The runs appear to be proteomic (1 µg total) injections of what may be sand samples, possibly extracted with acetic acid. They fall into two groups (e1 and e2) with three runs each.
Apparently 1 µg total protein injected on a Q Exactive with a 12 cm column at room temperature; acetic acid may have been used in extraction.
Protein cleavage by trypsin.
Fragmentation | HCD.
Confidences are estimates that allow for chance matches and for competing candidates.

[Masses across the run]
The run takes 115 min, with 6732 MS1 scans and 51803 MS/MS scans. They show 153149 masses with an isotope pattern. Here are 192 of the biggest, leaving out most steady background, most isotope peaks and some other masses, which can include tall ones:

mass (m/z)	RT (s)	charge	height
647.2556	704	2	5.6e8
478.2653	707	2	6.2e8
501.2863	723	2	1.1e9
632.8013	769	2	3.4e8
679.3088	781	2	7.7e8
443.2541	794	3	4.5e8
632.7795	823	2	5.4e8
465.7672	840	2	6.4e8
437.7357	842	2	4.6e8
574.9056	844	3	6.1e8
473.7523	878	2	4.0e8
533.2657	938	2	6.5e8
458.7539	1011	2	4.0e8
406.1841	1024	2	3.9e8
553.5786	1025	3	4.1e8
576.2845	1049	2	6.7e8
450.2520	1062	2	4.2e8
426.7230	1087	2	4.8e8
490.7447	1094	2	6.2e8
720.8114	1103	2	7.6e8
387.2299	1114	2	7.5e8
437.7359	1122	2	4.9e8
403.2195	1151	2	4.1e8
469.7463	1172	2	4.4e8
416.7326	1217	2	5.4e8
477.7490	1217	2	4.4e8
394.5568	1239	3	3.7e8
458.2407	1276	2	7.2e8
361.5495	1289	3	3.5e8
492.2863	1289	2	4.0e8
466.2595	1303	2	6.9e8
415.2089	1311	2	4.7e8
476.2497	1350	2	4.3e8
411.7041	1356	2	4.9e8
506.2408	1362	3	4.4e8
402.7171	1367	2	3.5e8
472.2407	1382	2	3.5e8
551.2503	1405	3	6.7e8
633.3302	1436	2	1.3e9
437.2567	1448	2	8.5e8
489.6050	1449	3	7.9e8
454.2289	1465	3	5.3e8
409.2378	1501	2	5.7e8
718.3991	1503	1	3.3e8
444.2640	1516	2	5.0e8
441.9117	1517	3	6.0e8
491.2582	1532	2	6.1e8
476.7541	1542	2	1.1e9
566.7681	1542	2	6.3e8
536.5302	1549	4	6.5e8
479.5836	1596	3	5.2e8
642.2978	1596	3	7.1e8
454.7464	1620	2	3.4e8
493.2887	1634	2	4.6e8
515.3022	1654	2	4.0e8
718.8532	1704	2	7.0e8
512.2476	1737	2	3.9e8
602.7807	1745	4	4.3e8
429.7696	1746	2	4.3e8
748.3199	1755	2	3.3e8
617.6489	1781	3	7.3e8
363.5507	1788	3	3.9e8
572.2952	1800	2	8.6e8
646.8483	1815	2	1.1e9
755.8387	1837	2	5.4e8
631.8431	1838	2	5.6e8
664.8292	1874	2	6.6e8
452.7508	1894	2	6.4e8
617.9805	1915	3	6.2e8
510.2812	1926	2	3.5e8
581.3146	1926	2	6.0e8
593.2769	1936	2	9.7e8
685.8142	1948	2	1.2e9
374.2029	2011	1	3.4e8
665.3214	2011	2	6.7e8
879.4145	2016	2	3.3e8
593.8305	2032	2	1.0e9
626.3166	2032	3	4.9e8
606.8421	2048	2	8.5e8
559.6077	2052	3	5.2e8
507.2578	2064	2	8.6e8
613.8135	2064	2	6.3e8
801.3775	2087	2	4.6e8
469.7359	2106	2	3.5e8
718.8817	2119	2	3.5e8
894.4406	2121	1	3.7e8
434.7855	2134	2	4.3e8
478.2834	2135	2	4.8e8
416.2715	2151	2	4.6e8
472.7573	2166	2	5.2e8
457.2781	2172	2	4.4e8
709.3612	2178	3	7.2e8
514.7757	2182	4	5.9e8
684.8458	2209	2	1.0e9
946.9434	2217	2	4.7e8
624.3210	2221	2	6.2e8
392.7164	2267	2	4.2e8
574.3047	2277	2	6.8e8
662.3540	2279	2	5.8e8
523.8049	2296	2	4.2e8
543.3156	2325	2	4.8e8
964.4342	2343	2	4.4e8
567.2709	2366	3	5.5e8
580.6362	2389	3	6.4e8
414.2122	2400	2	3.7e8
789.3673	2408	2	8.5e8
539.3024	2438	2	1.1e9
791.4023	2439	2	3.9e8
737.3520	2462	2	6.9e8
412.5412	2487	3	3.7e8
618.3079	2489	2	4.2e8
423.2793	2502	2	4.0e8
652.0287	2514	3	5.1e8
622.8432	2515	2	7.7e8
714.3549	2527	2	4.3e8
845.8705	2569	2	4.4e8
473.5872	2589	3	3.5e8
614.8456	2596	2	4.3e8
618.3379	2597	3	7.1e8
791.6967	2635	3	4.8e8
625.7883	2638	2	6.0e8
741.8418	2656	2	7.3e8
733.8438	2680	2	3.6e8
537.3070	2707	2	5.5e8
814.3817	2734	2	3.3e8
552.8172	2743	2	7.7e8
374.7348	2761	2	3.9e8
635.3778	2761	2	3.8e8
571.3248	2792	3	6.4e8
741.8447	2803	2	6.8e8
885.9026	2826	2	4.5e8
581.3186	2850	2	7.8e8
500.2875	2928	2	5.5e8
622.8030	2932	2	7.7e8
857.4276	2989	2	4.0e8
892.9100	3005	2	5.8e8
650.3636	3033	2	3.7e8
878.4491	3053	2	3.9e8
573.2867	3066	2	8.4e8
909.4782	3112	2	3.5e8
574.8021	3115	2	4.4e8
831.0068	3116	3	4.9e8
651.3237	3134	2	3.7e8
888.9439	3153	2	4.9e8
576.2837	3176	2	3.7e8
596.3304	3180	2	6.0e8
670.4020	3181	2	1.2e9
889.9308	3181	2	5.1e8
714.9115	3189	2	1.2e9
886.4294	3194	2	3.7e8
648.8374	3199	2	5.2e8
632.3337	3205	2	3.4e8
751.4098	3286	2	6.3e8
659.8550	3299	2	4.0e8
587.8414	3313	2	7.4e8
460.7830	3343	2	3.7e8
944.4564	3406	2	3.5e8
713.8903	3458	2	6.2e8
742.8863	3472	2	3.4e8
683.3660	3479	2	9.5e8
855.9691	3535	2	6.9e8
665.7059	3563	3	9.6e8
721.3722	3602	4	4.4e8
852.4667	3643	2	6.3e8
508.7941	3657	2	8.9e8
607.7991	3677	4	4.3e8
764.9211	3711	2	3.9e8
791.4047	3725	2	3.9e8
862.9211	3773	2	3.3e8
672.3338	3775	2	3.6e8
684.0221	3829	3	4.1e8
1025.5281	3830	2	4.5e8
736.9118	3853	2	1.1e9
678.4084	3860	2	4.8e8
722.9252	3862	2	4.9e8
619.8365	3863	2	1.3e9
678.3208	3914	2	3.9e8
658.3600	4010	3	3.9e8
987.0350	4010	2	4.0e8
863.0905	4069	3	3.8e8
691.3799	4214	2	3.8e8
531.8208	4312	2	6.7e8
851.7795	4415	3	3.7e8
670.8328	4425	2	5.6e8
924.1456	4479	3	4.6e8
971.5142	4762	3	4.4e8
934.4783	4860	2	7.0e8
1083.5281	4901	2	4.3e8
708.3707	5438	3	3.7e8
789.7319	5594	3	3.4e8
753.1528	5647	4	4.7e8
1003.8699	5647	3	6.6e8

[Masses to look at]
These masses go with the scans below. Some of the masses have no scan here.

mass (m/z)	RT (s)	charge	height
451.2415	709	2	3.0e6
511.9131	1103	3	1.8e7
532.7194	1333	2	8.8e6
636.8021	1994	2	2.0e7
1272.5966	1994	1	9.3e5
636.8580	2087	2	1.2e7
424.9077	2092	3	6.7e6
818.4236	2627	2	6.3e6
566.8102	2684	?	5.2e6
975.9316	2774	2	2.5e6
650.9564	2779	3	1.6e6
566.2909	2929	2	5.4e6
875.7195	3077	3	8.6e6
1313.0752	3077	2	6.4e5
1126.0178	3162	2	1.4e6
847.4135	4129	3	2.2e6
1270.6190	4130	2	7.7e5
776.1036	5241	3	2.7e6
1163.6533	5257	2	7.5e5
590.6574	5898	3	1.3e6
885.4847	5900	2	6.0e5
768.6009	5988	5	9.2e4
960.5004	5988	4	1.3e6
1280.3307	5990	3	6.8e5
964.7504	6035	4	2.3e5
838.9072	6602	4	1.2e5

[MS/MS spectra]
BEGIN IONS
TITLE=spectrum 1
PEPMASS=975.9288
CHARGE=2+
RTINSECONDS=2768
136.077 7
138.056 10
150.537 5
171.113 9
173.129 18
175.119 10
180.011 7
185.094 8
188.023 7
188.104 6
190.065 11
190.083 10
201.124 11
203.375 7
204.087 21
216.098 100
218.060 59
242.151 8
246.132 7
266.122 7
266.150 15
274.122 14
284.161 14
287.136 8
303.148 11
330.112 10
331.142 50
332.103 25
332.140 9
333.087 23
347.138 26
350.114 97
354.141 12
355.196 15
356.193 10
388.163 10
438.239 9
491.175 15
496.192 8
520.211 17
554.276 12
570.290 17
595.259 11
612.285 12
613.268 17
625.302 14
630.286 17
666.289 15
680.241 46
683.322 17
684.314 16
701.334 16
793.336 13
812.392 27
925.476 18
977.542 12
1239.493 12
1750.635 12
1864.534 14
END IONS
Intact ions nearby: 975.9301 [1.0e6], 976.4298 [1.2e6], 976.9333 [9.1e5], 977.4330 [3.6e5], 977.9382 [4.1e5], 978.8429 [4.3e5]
Ions assigned: y2 at 190.083; y3 at 350.114; y5 at 520.211; y6 at 680.241; y7 at 793.336; b2 at 216.098; b3 at 347.138; b6 at 630.286; b7 at 701.334; y3-H2O at 332.103; y3-NH3 at 333.087; b3-NH3 at 330.112; b6-H2O at 612.285; b6-NH3 at 613.268; b7-H2O at 683.322; b7-NH3 at 684.314; a2 at 188.104; internal VA at 171.113; internal PS at 185.094; internal C(cam)G-CO at 190.065; internal C(cam)G at 218.060; internal QL at 242.151; internal PSV-H2O at 266.150; internal LC(cam) at 274.122; internal PSV at 284.161; internal ASQ at 287.136; internal LC(cam)G at 331.142; internal PSVA at 355.196; internal NQL at 356.193; internal GLC(cam)G at 388.163; internal C(cam)GLC(cam) at 491.175; internal PSVASQ at 570.290
Best hit: TNMPSVASQNQLC(cam)GLC(cam)GN
Assignment confidence: 0.99

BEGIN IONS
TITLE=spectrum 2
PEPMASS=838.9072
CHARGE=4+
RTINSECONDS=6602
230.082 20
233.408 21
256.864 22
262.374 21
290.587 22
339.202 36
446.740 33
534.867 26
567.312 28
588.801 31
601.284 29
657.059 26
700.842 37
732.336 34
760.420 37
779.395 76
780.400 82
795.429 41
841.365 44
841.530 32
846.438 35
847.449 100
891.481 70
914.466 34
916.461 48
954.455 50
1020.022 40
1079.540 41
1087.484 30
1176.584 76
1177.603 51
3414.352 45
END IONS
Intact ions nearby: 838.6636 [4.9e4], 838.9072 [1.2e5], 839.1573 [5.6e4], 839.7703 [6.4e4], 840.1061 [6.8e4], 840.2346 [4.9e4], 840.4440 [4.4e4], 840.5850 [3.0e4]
Ions assigned: y8 at 891.481; y10 at 1079.540; y11 at 1176.584; y11^2 at 588.801; b8 at 841.365; b9 at 954.455; internal QPL at 339.202
Best hit: LTAC(cam)HSGNIYVWGDFDQPLPGMPPNGTHLR with an M+2 precursor
Assignment confidence: 0.60
Close rivals: something else (0.40)

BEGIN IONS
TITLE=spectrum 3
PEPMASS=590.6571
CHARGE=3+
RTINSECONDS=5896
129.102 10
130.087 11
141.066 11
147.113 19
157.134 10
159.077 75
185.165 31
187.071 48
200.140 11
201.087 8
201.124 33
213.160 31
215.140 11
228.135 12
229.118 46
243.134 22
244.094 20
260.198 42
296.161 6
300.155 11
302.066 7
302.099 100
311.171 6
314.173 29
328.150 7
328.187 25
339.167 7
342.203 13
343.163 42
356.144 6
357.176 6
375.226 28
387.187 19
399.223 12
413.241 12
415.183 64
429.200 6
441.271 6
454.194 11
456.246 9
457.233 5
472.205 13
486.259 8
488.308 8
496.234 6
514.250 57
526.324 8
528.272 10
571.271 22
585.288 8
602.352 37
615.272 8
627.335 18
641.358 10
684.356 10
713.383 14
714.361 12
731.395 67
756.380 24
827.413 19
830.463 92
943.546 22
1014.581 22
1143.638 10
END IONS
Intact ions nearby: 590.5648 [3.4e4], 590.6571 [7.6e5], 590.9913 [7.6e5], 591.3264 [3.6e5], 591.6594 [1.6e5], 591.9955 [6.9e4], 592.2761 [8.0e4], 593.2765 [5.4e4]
Ions assigned: y1 at 147.113; y2 at 260.198; y3 at 375.226; y4 at 488.308; y5 at 602.352; y6 at 731.395; y7 at 830.463; y8 at 943.546; y9 at 1014.581; b2 at 187.071; b3 at 302.099; b4 at 415.183; b5 at 514.250; b6 at 627.335; b7 at 756.380; b8 at 827.413; y1-H2O at 129.102; y1-NH3 at 130.087; y6-H2O at 713.383; y6-NH3 at 714.361; a2 at 159.077; a4 at 387.187; a5 at 486.259; internal LV-CO at 185.165; internal NI-CO at 200.140; internal EA at 201.087; internal DL-CO at 201.124; internal LV at 213.160; internal IE-CO at 215.140; internal NI at 228.135; internal DL at 229.118; internal IE at 243.134; internal EN at 244.094; internal IEA-H2O at 296.161; internal ADL at 300.155; internal IEA at 314.173; internal DLV at 328.187; internal ENI-H2O at 339.167; internal VIE at 342.203; internal VEN at 343.163; internal ENI at 357.176; internal ADLV at 399.223; internal VIEA at 413.241; internal DLVI at 441.271; internal IVEN at 456.246; internal ENID at 472.205
Best hit: DADLVIEAIVENIDIK
Assignment confidence: 0.99

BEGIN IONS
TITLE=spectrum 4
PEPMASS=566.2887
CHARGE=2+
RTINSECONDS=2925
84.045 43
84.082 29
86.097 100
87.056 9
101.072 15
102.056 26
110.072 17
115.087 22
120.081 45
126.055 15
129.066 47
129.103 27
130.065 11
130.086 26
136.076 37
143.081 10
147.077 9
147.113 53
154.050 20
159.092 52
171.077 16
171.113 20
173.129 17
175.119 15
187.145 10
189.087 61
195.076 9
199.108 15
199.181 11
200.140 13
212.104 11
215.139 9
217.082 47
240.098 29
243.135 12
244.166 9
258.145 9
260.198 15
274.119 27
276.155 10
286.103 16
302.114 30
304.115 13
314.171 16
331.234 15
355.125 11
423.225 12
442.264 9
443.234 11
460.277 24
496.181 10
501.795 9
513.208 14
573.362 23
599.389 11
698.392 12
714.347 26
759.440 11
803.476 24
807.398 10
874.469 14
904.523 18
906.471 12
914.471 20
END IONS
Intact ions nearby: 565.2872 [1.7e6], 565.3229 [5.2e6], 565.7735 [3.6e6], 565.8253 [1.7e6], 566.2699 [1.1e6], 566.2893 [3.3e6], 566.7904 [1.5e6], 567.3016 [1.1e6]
Ions assigned: y1 at 147.113; y2 at 260.198; y3 at 331.234; y4 at 460.277; y5 at 573.362; y6 at 759.440; y7 at 874.469; y1-H2O at 129.103; y1-NH3 at 130.086; y4-H2O at 442.264; b2-H2O at 240.098; b3-H2O at 355.125; a1 at 102.056; internal IEA at 314.171; immonium E-H2O at 84.045; immonium K-NH3 at 84.082; immonium L/I at 86.097; immonium Q at 101.072; immonium W at 159.092
Best hit: EQDWIEAIK
Assignment confidence: 0.99

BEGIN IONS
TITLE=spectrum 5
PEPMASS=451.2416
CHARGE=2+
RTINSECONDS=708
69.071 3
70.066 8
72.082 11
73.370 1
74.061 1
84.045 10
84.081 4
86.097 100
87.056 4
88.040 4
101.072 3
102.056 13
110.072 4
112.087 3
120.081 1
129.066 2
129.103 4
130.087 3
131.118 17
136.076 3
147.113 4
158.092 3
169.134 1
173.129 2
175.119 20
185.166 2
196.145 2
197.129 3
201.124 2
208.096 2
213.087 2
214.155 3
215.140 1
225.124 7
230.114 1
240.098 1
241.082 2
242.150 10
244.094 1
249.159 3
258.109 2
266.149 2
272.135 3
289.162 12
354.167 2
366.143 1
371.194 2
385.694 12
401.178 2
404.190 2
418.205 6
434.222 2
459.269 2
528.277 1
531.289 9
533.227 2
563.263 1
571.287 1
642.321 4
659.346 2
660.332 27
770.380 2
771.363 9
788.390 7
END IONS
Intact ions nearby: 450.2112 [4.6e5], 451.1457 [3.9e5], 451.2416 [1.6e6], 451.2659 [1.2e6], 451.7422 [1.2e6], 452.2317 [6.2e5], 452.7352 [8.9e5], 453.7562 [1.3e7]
Ions assigned: y1 at 175.119; y2 at 289.162; y3 at 418.205; y4 at 531.289; y4^2 at 266.149; y5 at 660.332; y6 at 788.390; b2 at 242.150; b3 at 371.194; y1-NH3 at 158.092; y2-NH3 at 272.135; y3-NH3 at 401.178; y5-H2O at 642.321; y6-H2O at 770.380; y6-NH3 at 771.363; y6-H2O^2 at 385.694; b2-NH3 at 225.124; b3-NH3 at 354.167; a2 at 214.155; internal QE-CO at 230.114; internal QE-H2O at 240.098; internal EN at 244.094; internal QE at 258.109; immonium E-H2O at 84.045; immonium L/I at 86.097; immonium N at 87.056; immonium Q at 101.072; immonium E at 102.056; immonium R-NH3 at 112.087
Best hit: IQEIENR
Assignment confidence: 0.99

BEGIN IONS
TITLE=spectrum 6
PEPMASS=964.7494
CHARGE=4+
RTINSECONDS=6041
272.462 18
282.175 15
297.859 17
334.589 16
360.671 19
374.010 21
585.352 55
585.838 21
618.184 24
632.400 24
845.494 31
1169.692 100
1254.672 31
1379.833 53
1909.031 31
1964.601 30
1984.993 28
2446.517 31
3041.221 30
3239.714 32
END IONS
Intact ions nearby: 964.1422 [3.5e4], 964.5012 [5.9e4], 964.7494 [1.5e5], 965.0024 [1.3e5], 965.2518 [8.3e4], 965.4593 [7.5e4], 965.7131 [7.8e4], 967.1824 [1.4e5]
Ions assigned: y6 at 632.400; y11 at 1169.692; y11^2 at 585.352; y13 at 1379.833
Best hit: LSNTINTLLM(ox)DLGLDDEEGTNAEPIPVQNVTASILK with an M+1 precursor
Assignment confidence: 0.55
Close rivals: something else (0.45)

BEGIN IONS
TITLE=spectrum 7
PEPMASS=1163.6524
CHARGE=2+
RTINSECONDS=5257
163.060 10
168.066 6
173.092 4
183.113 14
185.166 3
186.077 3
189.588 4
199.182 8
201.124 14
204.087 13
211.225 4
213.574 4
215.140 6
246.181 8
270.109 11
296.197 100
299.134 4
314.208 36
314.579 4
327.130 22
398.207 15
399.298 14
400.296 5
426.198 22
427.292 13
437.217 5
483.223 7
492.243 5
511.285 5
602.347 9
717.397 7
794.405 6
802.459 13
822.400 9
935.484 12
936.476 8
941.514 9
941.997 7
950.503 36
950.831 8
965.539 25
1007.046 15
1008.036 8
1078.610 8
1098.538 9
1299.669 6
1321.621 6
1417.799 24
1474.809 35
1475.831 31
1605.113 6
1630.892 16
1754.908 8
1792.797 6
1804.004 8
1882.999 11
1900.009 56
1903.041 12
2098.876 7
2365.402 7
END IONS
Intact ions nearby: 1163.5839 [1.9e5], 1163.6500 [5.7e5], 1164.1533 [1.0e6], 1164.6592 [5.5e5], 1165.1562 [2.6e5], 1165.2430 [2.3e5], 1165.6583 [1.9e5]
Ions assigned: y2 at 246.181; y5 at 602.347; y7 at 802.459; y8 at 965.539; y9 at 1078.610; y12 at 1417.799; y13 at 1474.809; y15 at 1630.892; y18 at 1900.009; y18^2 at 950.503; y19^2 at 1007.046; b2 at 201.124; b3 at 314.208; b4 at 427.292; y18-NH3 at 1882.999; y18-H2O^2 at 941.514; y18-NH3^2 at 941.997; b2-H2O at 183.113; b3-H2O at 296.197; a4 at 399.298; internal TI at 215.140; internal PGD at 270.109; internal PGDG at 327.130; internal PGDGV at 426.198; internal PGDGVG at 483.223; internal YTVQ at 492.243
Best hit: VTIIPGDGVGPELIYTVQDIVK
Assignment confidence: 0.99

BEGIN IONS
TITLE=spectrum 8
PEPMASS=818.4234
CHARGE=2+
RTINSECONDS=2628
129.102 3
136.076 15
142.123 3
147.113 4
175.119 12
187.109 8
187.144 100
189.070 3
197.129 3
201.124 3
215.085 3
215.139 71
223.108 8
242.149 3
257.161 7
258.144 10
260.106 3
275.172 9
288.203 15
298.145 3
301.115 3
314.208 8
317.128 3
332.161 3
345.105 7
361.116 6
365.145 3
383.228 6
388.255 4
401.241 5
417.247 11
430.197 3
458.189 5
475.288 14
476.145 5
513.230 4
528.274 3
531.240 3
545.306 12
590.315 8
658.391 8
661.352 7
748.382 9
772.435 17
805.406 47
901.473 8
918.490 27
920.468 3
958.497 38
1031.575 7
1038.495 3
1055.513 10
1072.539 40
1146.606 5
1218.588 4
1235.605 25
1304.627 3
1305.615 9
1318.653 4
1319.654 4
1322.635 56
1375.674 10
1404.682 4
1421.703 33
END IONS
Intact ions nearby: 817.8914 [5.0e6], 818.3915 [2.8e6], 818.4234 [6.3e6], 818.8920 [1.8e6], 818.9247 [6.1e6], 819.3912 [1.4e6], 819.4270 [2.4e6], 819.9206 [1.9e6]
Ions assigned: y1 at 175.119; y2 at 288.203; y3 at 417.247; y4 at 545.306; y5 at 658.391; y6 at 772.435; y7 at 901.473; y8 at 958.497; y9 at 1072.539; y10 at 1235.605; y11 at 1322.635; y12 at 1421.703; b2 at 215.139; b3 at 314.208; b4 at 401.241; y4-NH3 at 528.274; y9-NH3 at 1055.513; y11-H2O at 1304.627; y11-NH3 at 1305.615; y12-NH3 at 1404.682; b2-H2O at 197.129; b4-H2O at 383.228; a2 at 187.144; internal VS at 187.109; internal LQ at 242.149; internal NGE at 301.115; internal SYN at 365.145; immonium Y at 136.076
Best hit: TIVSYNGENLQELR
Assignment confidence: 0.99
Likely interfering peptide: GAMGGDDLLGSADSIQK (2+, m/z 817.89): y1 at 147.113; b3 at 260.106; y2 at 275.172; b4 at 317.128; y3 at 388.255; y4 at 475.288; y5 at 590.315; y6 at 661.352; y7 at 748.382; y8 at 805.406; y9 at 918.490; y10 at 1031.575; y11 at 1146.606; y13 at 1318.653; y14 at 1375.674

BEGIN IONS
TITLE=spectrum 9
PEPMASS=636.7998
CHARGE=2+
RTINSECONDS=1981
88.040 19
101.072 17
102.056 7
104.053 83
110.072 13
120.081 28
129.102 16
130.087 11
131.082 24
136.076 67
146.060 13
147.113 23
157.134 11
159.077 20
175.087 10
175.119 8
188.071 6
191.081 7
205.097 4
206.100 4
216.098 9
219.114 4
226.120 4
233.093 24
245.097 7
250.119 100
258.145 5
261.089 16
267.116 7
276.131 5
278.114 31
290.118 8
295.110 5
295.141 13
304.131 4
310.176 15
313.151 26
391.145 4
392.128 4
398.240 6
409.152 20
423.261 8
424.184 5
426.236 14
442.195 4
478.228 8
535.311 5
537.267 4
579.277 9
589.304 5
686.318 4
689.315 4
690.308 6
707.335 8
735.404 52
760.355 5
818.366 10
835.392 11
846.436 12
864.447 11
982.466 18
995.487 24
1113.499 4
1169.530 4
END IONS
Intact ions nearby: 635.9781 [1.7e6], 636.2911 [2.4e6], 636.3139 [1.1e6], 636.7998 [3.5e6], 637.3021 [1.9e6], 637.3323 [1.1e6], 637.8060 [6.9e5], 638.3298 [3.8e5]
Ions assigned: y1 at 147.113; y2 at 310.176; y3 at 423.261; y6 at 735.404; y7 at 864.447; y8 at 995.487; b2 at 278.114; b3 at 409.152; y1-H2O at 129.102; y1-NH3 at 130.087; y7-H2O at 846.436; b2-NH3 at 261.089; b3-H2O at 391.145; b3-NH3 at 392.128; a2 at 250.119; internal SQ at 216.098; internal YM-CO at 267.116; internal YM at 295.110; internal PSQ-H2O at 295.141; internal PSQ at 313.151; internal PSQI at 426.236; internal EPSQ at 442.195; immonium Q at 101.072; immonium E at 102.056; immonium M at 104.053; immonium Y at 136.076
Best hit: NYMEPSQIYK
Assignment confidence: 0.99

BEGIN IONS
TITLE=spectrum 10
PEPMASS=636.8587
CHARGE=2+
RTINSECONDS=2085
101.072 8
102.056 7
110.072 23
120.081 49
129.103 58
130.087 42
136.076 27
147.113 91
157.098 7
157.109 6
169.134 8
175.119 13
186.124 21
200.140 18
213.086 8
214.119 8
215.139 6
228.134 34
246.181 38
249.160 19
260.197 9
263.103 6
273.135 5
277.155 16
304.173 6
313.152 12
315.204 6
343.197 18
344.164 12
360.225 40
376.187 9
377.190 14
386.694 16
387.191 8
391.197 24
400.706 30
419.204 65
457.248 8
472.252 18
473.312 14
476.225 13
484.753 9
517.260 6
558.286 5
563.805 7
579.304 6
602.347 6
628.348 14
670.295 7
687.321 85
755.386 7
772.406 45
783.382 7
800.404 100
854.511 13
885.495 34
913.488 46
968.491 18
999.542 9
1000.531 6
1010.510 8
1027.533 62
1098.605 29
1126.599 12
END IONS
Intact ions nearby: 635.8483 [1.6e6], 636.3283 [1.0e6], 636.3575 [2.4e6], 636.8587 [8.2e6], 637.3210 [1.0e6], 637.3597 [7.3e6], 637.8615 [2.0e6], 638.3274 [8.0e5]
Ions assigned: y1 at 147.113; y2 at 246.181; y3 at 360.225; y4 at 473.312; y8 at 854.511; b3 at 419.204; b4 at 476.225; b6 at 687.321; b6^2 at 344.164; b7 at 800.404; b7^2 at 400.706; b8 at 913.488; b8^2 at 457.248; b9 at 1027.533; b10 at 1126.599; b10^2 at 563.805; y1-H2O at 129.103; y1-NH3 at 130.087; y3-NH3 at 343.197; b6-NH3 at 670.295; b7-NH3 at 783.382; b9-NH3 at 1010.510; a7 at 772.406; a8 at 885.495; a9 at 999.542; a10 at 1098.605; prec-NH3^2 at 628.348; internal NV-CO at 186.124; internal NI-CO at 200.140; internal NV at 214.119; internal NI at 228.134; internal FD at 263.103; immonium F at 120.081
Best hit: RFDGPNIINVK
Assignment confidence: 0.99

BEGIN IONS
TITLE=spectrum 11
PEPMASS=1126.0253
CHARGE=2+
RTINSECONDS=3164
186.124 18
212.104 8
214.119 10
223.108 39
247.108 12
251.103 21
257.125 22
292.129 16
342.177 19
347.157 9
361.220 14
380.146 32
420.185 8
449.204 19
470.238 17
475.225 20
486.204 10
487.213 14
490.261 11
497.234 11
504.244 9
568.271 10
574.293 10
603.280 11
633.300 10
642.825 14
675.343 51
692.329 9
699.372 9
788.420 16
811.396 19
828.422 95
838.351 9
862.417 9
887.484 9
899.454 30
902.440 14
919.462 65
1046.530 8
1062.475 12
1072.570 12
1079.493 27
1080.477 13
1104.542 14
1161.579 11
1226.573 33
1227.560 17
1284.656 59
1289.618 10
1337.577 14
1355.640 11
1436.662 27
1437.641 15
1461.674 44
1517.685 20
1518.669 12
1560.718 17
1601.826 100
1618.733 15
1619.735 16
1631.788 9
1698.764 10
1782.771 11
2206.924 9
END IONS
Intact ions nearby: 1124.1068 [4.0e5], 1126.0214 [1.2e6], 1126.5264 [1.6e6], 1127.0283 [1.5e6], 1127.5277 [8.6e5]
Ions assigned: y4 at 490.261; y6 at 675.343; y8 at 919.462; y9 at 1079.493; y10 at 1226.573; y12 at 1517.685; y13 at 1618.733; b2 at 214.119; b3 at 342.177; b4 at 470.238; b5 at 633.300; y8-NH3 at 902.440; y9-NH3 at 1062.475; a2 at 186.124; internal QQY at 420.185; y13 13C at 1619.735
Best hit: NVQQYTYQFC(cam)PFGQNTQK
Assignment confidence: 0.90
Likely interfering peptide: YGLDATAVGDEGGFAPNIQDNK (2+, m/z 1126.53): b4 at 449.204; y4 at 504.244; b7 at 692.329; y7 at 828.422; y8 at 899.454; y9 at 1046.530; y12 at 1289.618

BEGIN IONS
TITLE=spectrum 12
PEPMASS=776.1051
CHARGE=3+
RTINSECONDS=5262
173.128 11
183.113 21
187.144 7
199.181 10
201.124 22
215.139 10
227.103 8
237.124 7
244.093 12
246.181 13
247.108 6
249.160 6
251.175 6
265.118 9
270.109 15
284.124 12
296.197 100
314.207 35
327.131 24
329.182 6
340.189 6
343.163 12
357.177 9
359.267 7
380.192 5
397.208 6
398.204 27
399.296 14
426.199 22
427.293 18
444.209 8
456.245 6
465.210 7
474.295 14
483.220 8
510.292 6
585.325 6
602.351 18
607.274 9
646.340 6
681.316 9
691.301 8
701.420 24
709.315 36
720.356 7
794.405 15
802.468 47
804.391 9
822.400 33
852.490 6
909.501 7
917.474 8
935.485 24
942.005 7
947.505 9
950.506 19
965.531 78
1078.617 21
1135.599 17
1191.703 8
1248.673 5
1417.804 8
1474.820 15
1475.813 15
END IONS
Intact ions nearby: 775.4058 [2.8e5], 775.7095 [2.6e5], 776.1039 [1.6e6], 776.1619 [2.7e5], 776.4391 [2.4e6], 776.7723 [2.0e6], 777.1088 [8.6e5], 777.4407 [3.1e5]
The same neutral mass as scan 7, at another charge and at about the same time. Shared peaks include that scan's y2, y5, y7, y8, y9, y12, y13 and y18^2.
Ions assigned: y2 at 246.181; y3 at 359.267; y4 at 474.295; y5 at 602.351; y6 at 701.420; y7 at 802.468; y8 at 965.531; y9 at 1078.617; y10 at 1191.703; y12 at 1417.804; y13 at 1474.820; y18^2 at 950.506; b2 at 201.124; b3 at 314.207; b4 at 427.293; b9 at 852.490; b10 at 909.501; b12 at 1135.599; b13 at 1248.673; y5-NH3 at 585.325; y18-NH3^2 at 942.005; b2-H2O at 183.113; b3-H2O at 296.197; a2 at 173.128; a4 at 399.296; internal TI-CO at 187.144; internal TI at 215.139; internal PE at 227.103; internal YT-CO at 237.124; internal QD at 244.093; internal YT-H2O at 247.108; internal YT at 265.118; internal PGD at 270.109; internal GPE at 284.124; internal PGDG at 327.131; internal TVQ at 329.182; internal PEL at 340.189; internal VQD at 343.163; internal QDI at 357.177; internal GPEL at 397.208; internal PGDGV at 426.199; internal TVQD at 444.209; internal VQDI at 456.245; internal PGDGVG at 483.220; y13 13C at 1475.813
Best hit: VTIIPGDGVGPELIYTVQDIVK
Assignment confidence: 0.99

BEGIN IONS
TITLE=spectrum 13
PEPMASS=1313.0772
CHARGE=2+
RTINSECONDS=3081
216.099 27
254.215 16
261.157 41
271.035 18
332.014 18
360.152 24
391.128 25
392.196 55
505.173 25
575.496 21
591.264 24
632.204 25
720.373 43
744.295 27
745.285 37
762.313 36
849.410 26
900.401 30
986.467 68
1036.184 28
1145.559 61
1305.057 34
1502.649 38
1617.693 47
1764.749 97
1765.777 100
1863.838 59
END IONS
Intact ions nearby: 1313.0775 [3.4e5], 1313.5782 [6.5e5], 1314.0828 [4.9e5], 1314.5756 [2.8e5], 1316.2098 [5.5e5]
Ions assigned: y3 at 261.157; y4 at 392.196; y7 at 720.373; y8 at 849.410; y9 at 986.467; y13 at 1502.649; y14 at 1617.693; y15 at 1764.749; y16 at 1863.838; b4 at 360.152; b7 at 762.313; b6-NH3 at 632.204; b7-H2O at 744.295; b7-NH3 at 745.285; internal NT at 216.099; internal TC(cam)E at 391.128; internal NTC(cam)E at 505.173
Best hit: GSNTC(cam)ELVFDNC(cam)EIHESQIMGGK
Assignment confidence: 0.90

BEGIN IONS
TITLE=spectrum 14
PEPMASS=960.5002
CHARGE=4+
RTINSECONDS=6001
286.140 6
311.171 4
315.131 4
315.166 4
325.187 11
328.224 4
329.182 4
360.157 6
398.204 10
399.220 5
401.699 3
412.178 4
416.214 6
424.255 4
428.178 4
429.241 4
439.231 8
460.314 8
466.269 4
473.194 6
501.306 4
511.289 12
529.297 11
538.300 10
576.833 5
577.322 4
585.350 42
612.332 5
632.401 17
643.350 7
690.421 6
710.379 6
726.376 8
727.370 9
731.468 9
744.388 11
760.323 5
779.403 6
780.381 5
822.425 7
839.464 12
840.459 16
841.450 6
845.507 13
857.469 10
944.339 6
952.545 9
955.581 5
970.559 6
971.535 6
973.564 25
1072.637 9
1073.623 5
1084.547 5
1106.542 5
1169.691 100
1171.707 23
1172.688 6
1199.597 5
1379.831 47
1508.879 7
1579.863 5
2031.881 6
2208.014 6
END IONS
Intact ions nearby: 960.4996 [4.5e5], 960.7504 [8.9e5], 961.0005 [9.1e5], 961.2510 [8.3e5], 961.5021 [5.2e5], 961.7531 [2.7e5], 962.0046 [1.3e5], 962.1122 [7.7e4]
Ions assigned: y4 at 460.314; y6 at 632.401; y7 at 731.468; y8 at 845.507; y9 at 973.564; y10 at 1072.637; y11 at 1169.691; y11^2 at 585.350; y13 at 1379.831; y13^2 at 690.421; y14 at 1508.879; b3 at 315.166; b4 at 416.214; b5 at 529.297; b6 at 643.350; b7 at 744.388; b8 at 857.469; b9 at 970.559; y11-NH3^2 at 576.833; b4-H2O at 398.204; b5-H2O at 511.289; b7-H2O at 726.376; b7-NH3 at 727.370; b8-H2O at 839.464; b8-NH3 at 840.459; b9-H2O at 952.545; b11-NH3 at 1199.597; a5 at 501.306; internal DLG at 286.140; internal NTI-H2O at 311.171; internal NAE at 315.131; internal PVQ at 325.187; internal TLL at 328.224; internal NTI at 329.182; internal LMD at 360.157; internal PVQN at 439.231; internal PVQNV at 538.300
Best hit: LSNTINTLLMDLGLDDEEGTNAEPIPVQNVTASILK
Assignment confidence: 0.90

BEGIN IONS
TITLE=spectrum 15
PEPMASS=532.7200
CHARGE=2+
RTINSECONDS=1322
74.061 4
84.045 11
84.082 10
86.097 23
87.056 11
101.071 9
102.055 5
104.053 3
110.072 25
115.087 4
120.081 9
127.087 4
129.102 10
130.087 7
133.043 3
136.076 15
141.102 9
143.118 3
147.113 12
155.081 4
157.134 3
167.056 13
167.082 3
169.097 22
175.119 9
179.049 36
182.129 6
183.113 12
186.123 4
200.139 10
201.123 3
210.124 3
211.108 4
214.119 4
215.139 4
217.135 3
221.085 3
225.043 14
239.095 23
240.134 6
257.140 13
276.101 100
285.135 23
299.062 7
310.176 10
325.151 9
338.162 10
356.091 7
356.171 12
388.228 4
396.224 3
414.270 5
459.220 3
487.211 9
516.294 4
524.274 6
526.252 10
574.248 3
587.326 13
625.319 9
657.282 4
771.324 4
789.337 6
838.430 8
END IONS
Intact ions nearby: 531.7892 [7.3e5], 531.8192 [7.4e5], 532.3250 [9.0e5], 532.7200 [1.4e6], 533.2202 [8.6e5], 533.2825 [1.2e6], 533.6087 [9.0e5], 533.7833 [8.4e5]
Ions assigned: y1 at 179.049; y2 at 276.101; b2 at 285.135; b3 at 356.171; b4 at 487.211; b5 at 574.248; b7 at 789.337; b3-H2O at 338.162; b6-H2O at 657.282; b7-H2O at 771.324; a2 at 257.140; a4 at 459.220; immonium T at 74.061; immonium N at 87.056; immonium M at 104.053; immonium H at 110.072; immonium F at 120.081; immonium C(cam) at 133.043
Best hit: HFAMSTNPC(cam)
Assignment confidence: 0.99

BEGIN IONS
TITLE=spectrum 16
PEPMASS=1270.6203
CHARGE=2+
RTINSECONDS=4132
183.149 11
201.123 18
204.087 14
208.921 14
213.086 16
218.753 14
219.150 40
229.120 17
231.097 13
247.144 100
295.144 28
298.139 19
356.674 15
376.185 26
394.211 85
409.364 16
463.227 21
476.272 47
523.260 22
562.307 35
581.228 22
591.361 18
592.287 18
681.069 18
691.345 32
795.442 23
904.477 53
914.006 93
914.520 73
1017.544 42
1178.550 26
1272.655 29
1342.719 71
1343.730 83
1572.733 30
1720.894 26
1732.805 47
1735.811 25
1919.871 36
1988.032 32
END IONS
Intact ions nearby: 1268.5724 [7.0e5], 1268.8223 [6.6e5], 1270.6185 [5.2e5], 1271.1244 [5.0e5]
Ions assigned: y4 at 476.272; y8 at 904.477; y9 at 1017.544; y12 at 1342.719; y15 at 1732.805; b2 at 247.144; b3 at 394.211; b6-H2O at 691.345; a2 at 219.150; internal FVE at 376.185; y12 13C at 1343.730
Best hit: VFFVESVC(cam)DDPDIINSNITEVK
Assignment confidence: 0.90

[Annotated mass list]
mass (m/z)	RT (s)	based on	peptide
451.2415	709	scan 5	IQEIENR
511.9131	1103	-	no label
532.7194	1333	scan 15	HFAMSTNPC(cam)
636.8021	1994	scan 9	NYMEPSQIYK
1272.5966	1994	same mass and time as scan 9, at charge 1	NYMEPSQIYK
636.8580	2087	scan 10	RFDGPNIINVK
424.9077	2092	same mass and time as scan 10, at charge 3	RFDGPNIINVK
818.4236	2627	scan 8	TIVSYNGENLQELR
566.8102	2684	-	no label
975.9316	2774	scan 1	TNMPSVASQNQLC(cam)GLC(cam)GN
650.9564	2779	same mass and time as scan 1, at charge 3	TNMPSVASQNQLC(cam)GLC(cam)GN
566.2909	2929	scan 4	EQDWIEAIK
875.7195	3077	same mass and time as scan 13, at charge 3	GSNTC(cam)ELVFDNC(cam)EIHESQIMGGK
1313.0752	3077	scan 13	GSNTC(cam)ELVFDNC(cam)EIHESQIMGGK
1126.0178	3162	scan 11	NVQQYTYQFC(cam)PFGQNTQK
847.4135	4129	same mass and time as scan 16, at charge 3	VFFVESVC(cam)DDPDIINSNITEVK
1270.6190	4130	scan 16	VFFVESVC(cam)DDPDIINSNITEVK
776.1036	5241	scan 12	VTIIPGDGVGPELIYTVQDIVK
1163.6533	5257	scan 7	VTIIPGDGVGPELIYTVQDIVK
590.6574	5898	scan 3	DADLVIEAIVENIDIK
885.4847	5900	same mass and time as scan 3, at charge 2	DADLVIEAIVENIDIK
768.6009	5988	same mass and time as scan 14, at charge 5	LSNTINTLLMDLGLDDEEGTNAEPIPVQNVTASILK
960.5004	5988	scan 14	LSNTINTLLMDLGLDDEEGTNAEPIPVQNVTASILK
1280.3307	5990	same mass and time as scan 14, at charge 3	LSNTINTLLMDLGLDDEEGTNAEPIPVQNVTASILK
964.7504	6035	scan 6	LSNTINTLLM(ox)DLGLDDEEGTNAEPIPVQNVTASILK with an M+1 precursor (uncertain)
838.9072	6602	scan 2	LTAC(cam)HSGNIYVWGDFDQPLPGMPPNGTHLR with an M+2 precursor (uncertain)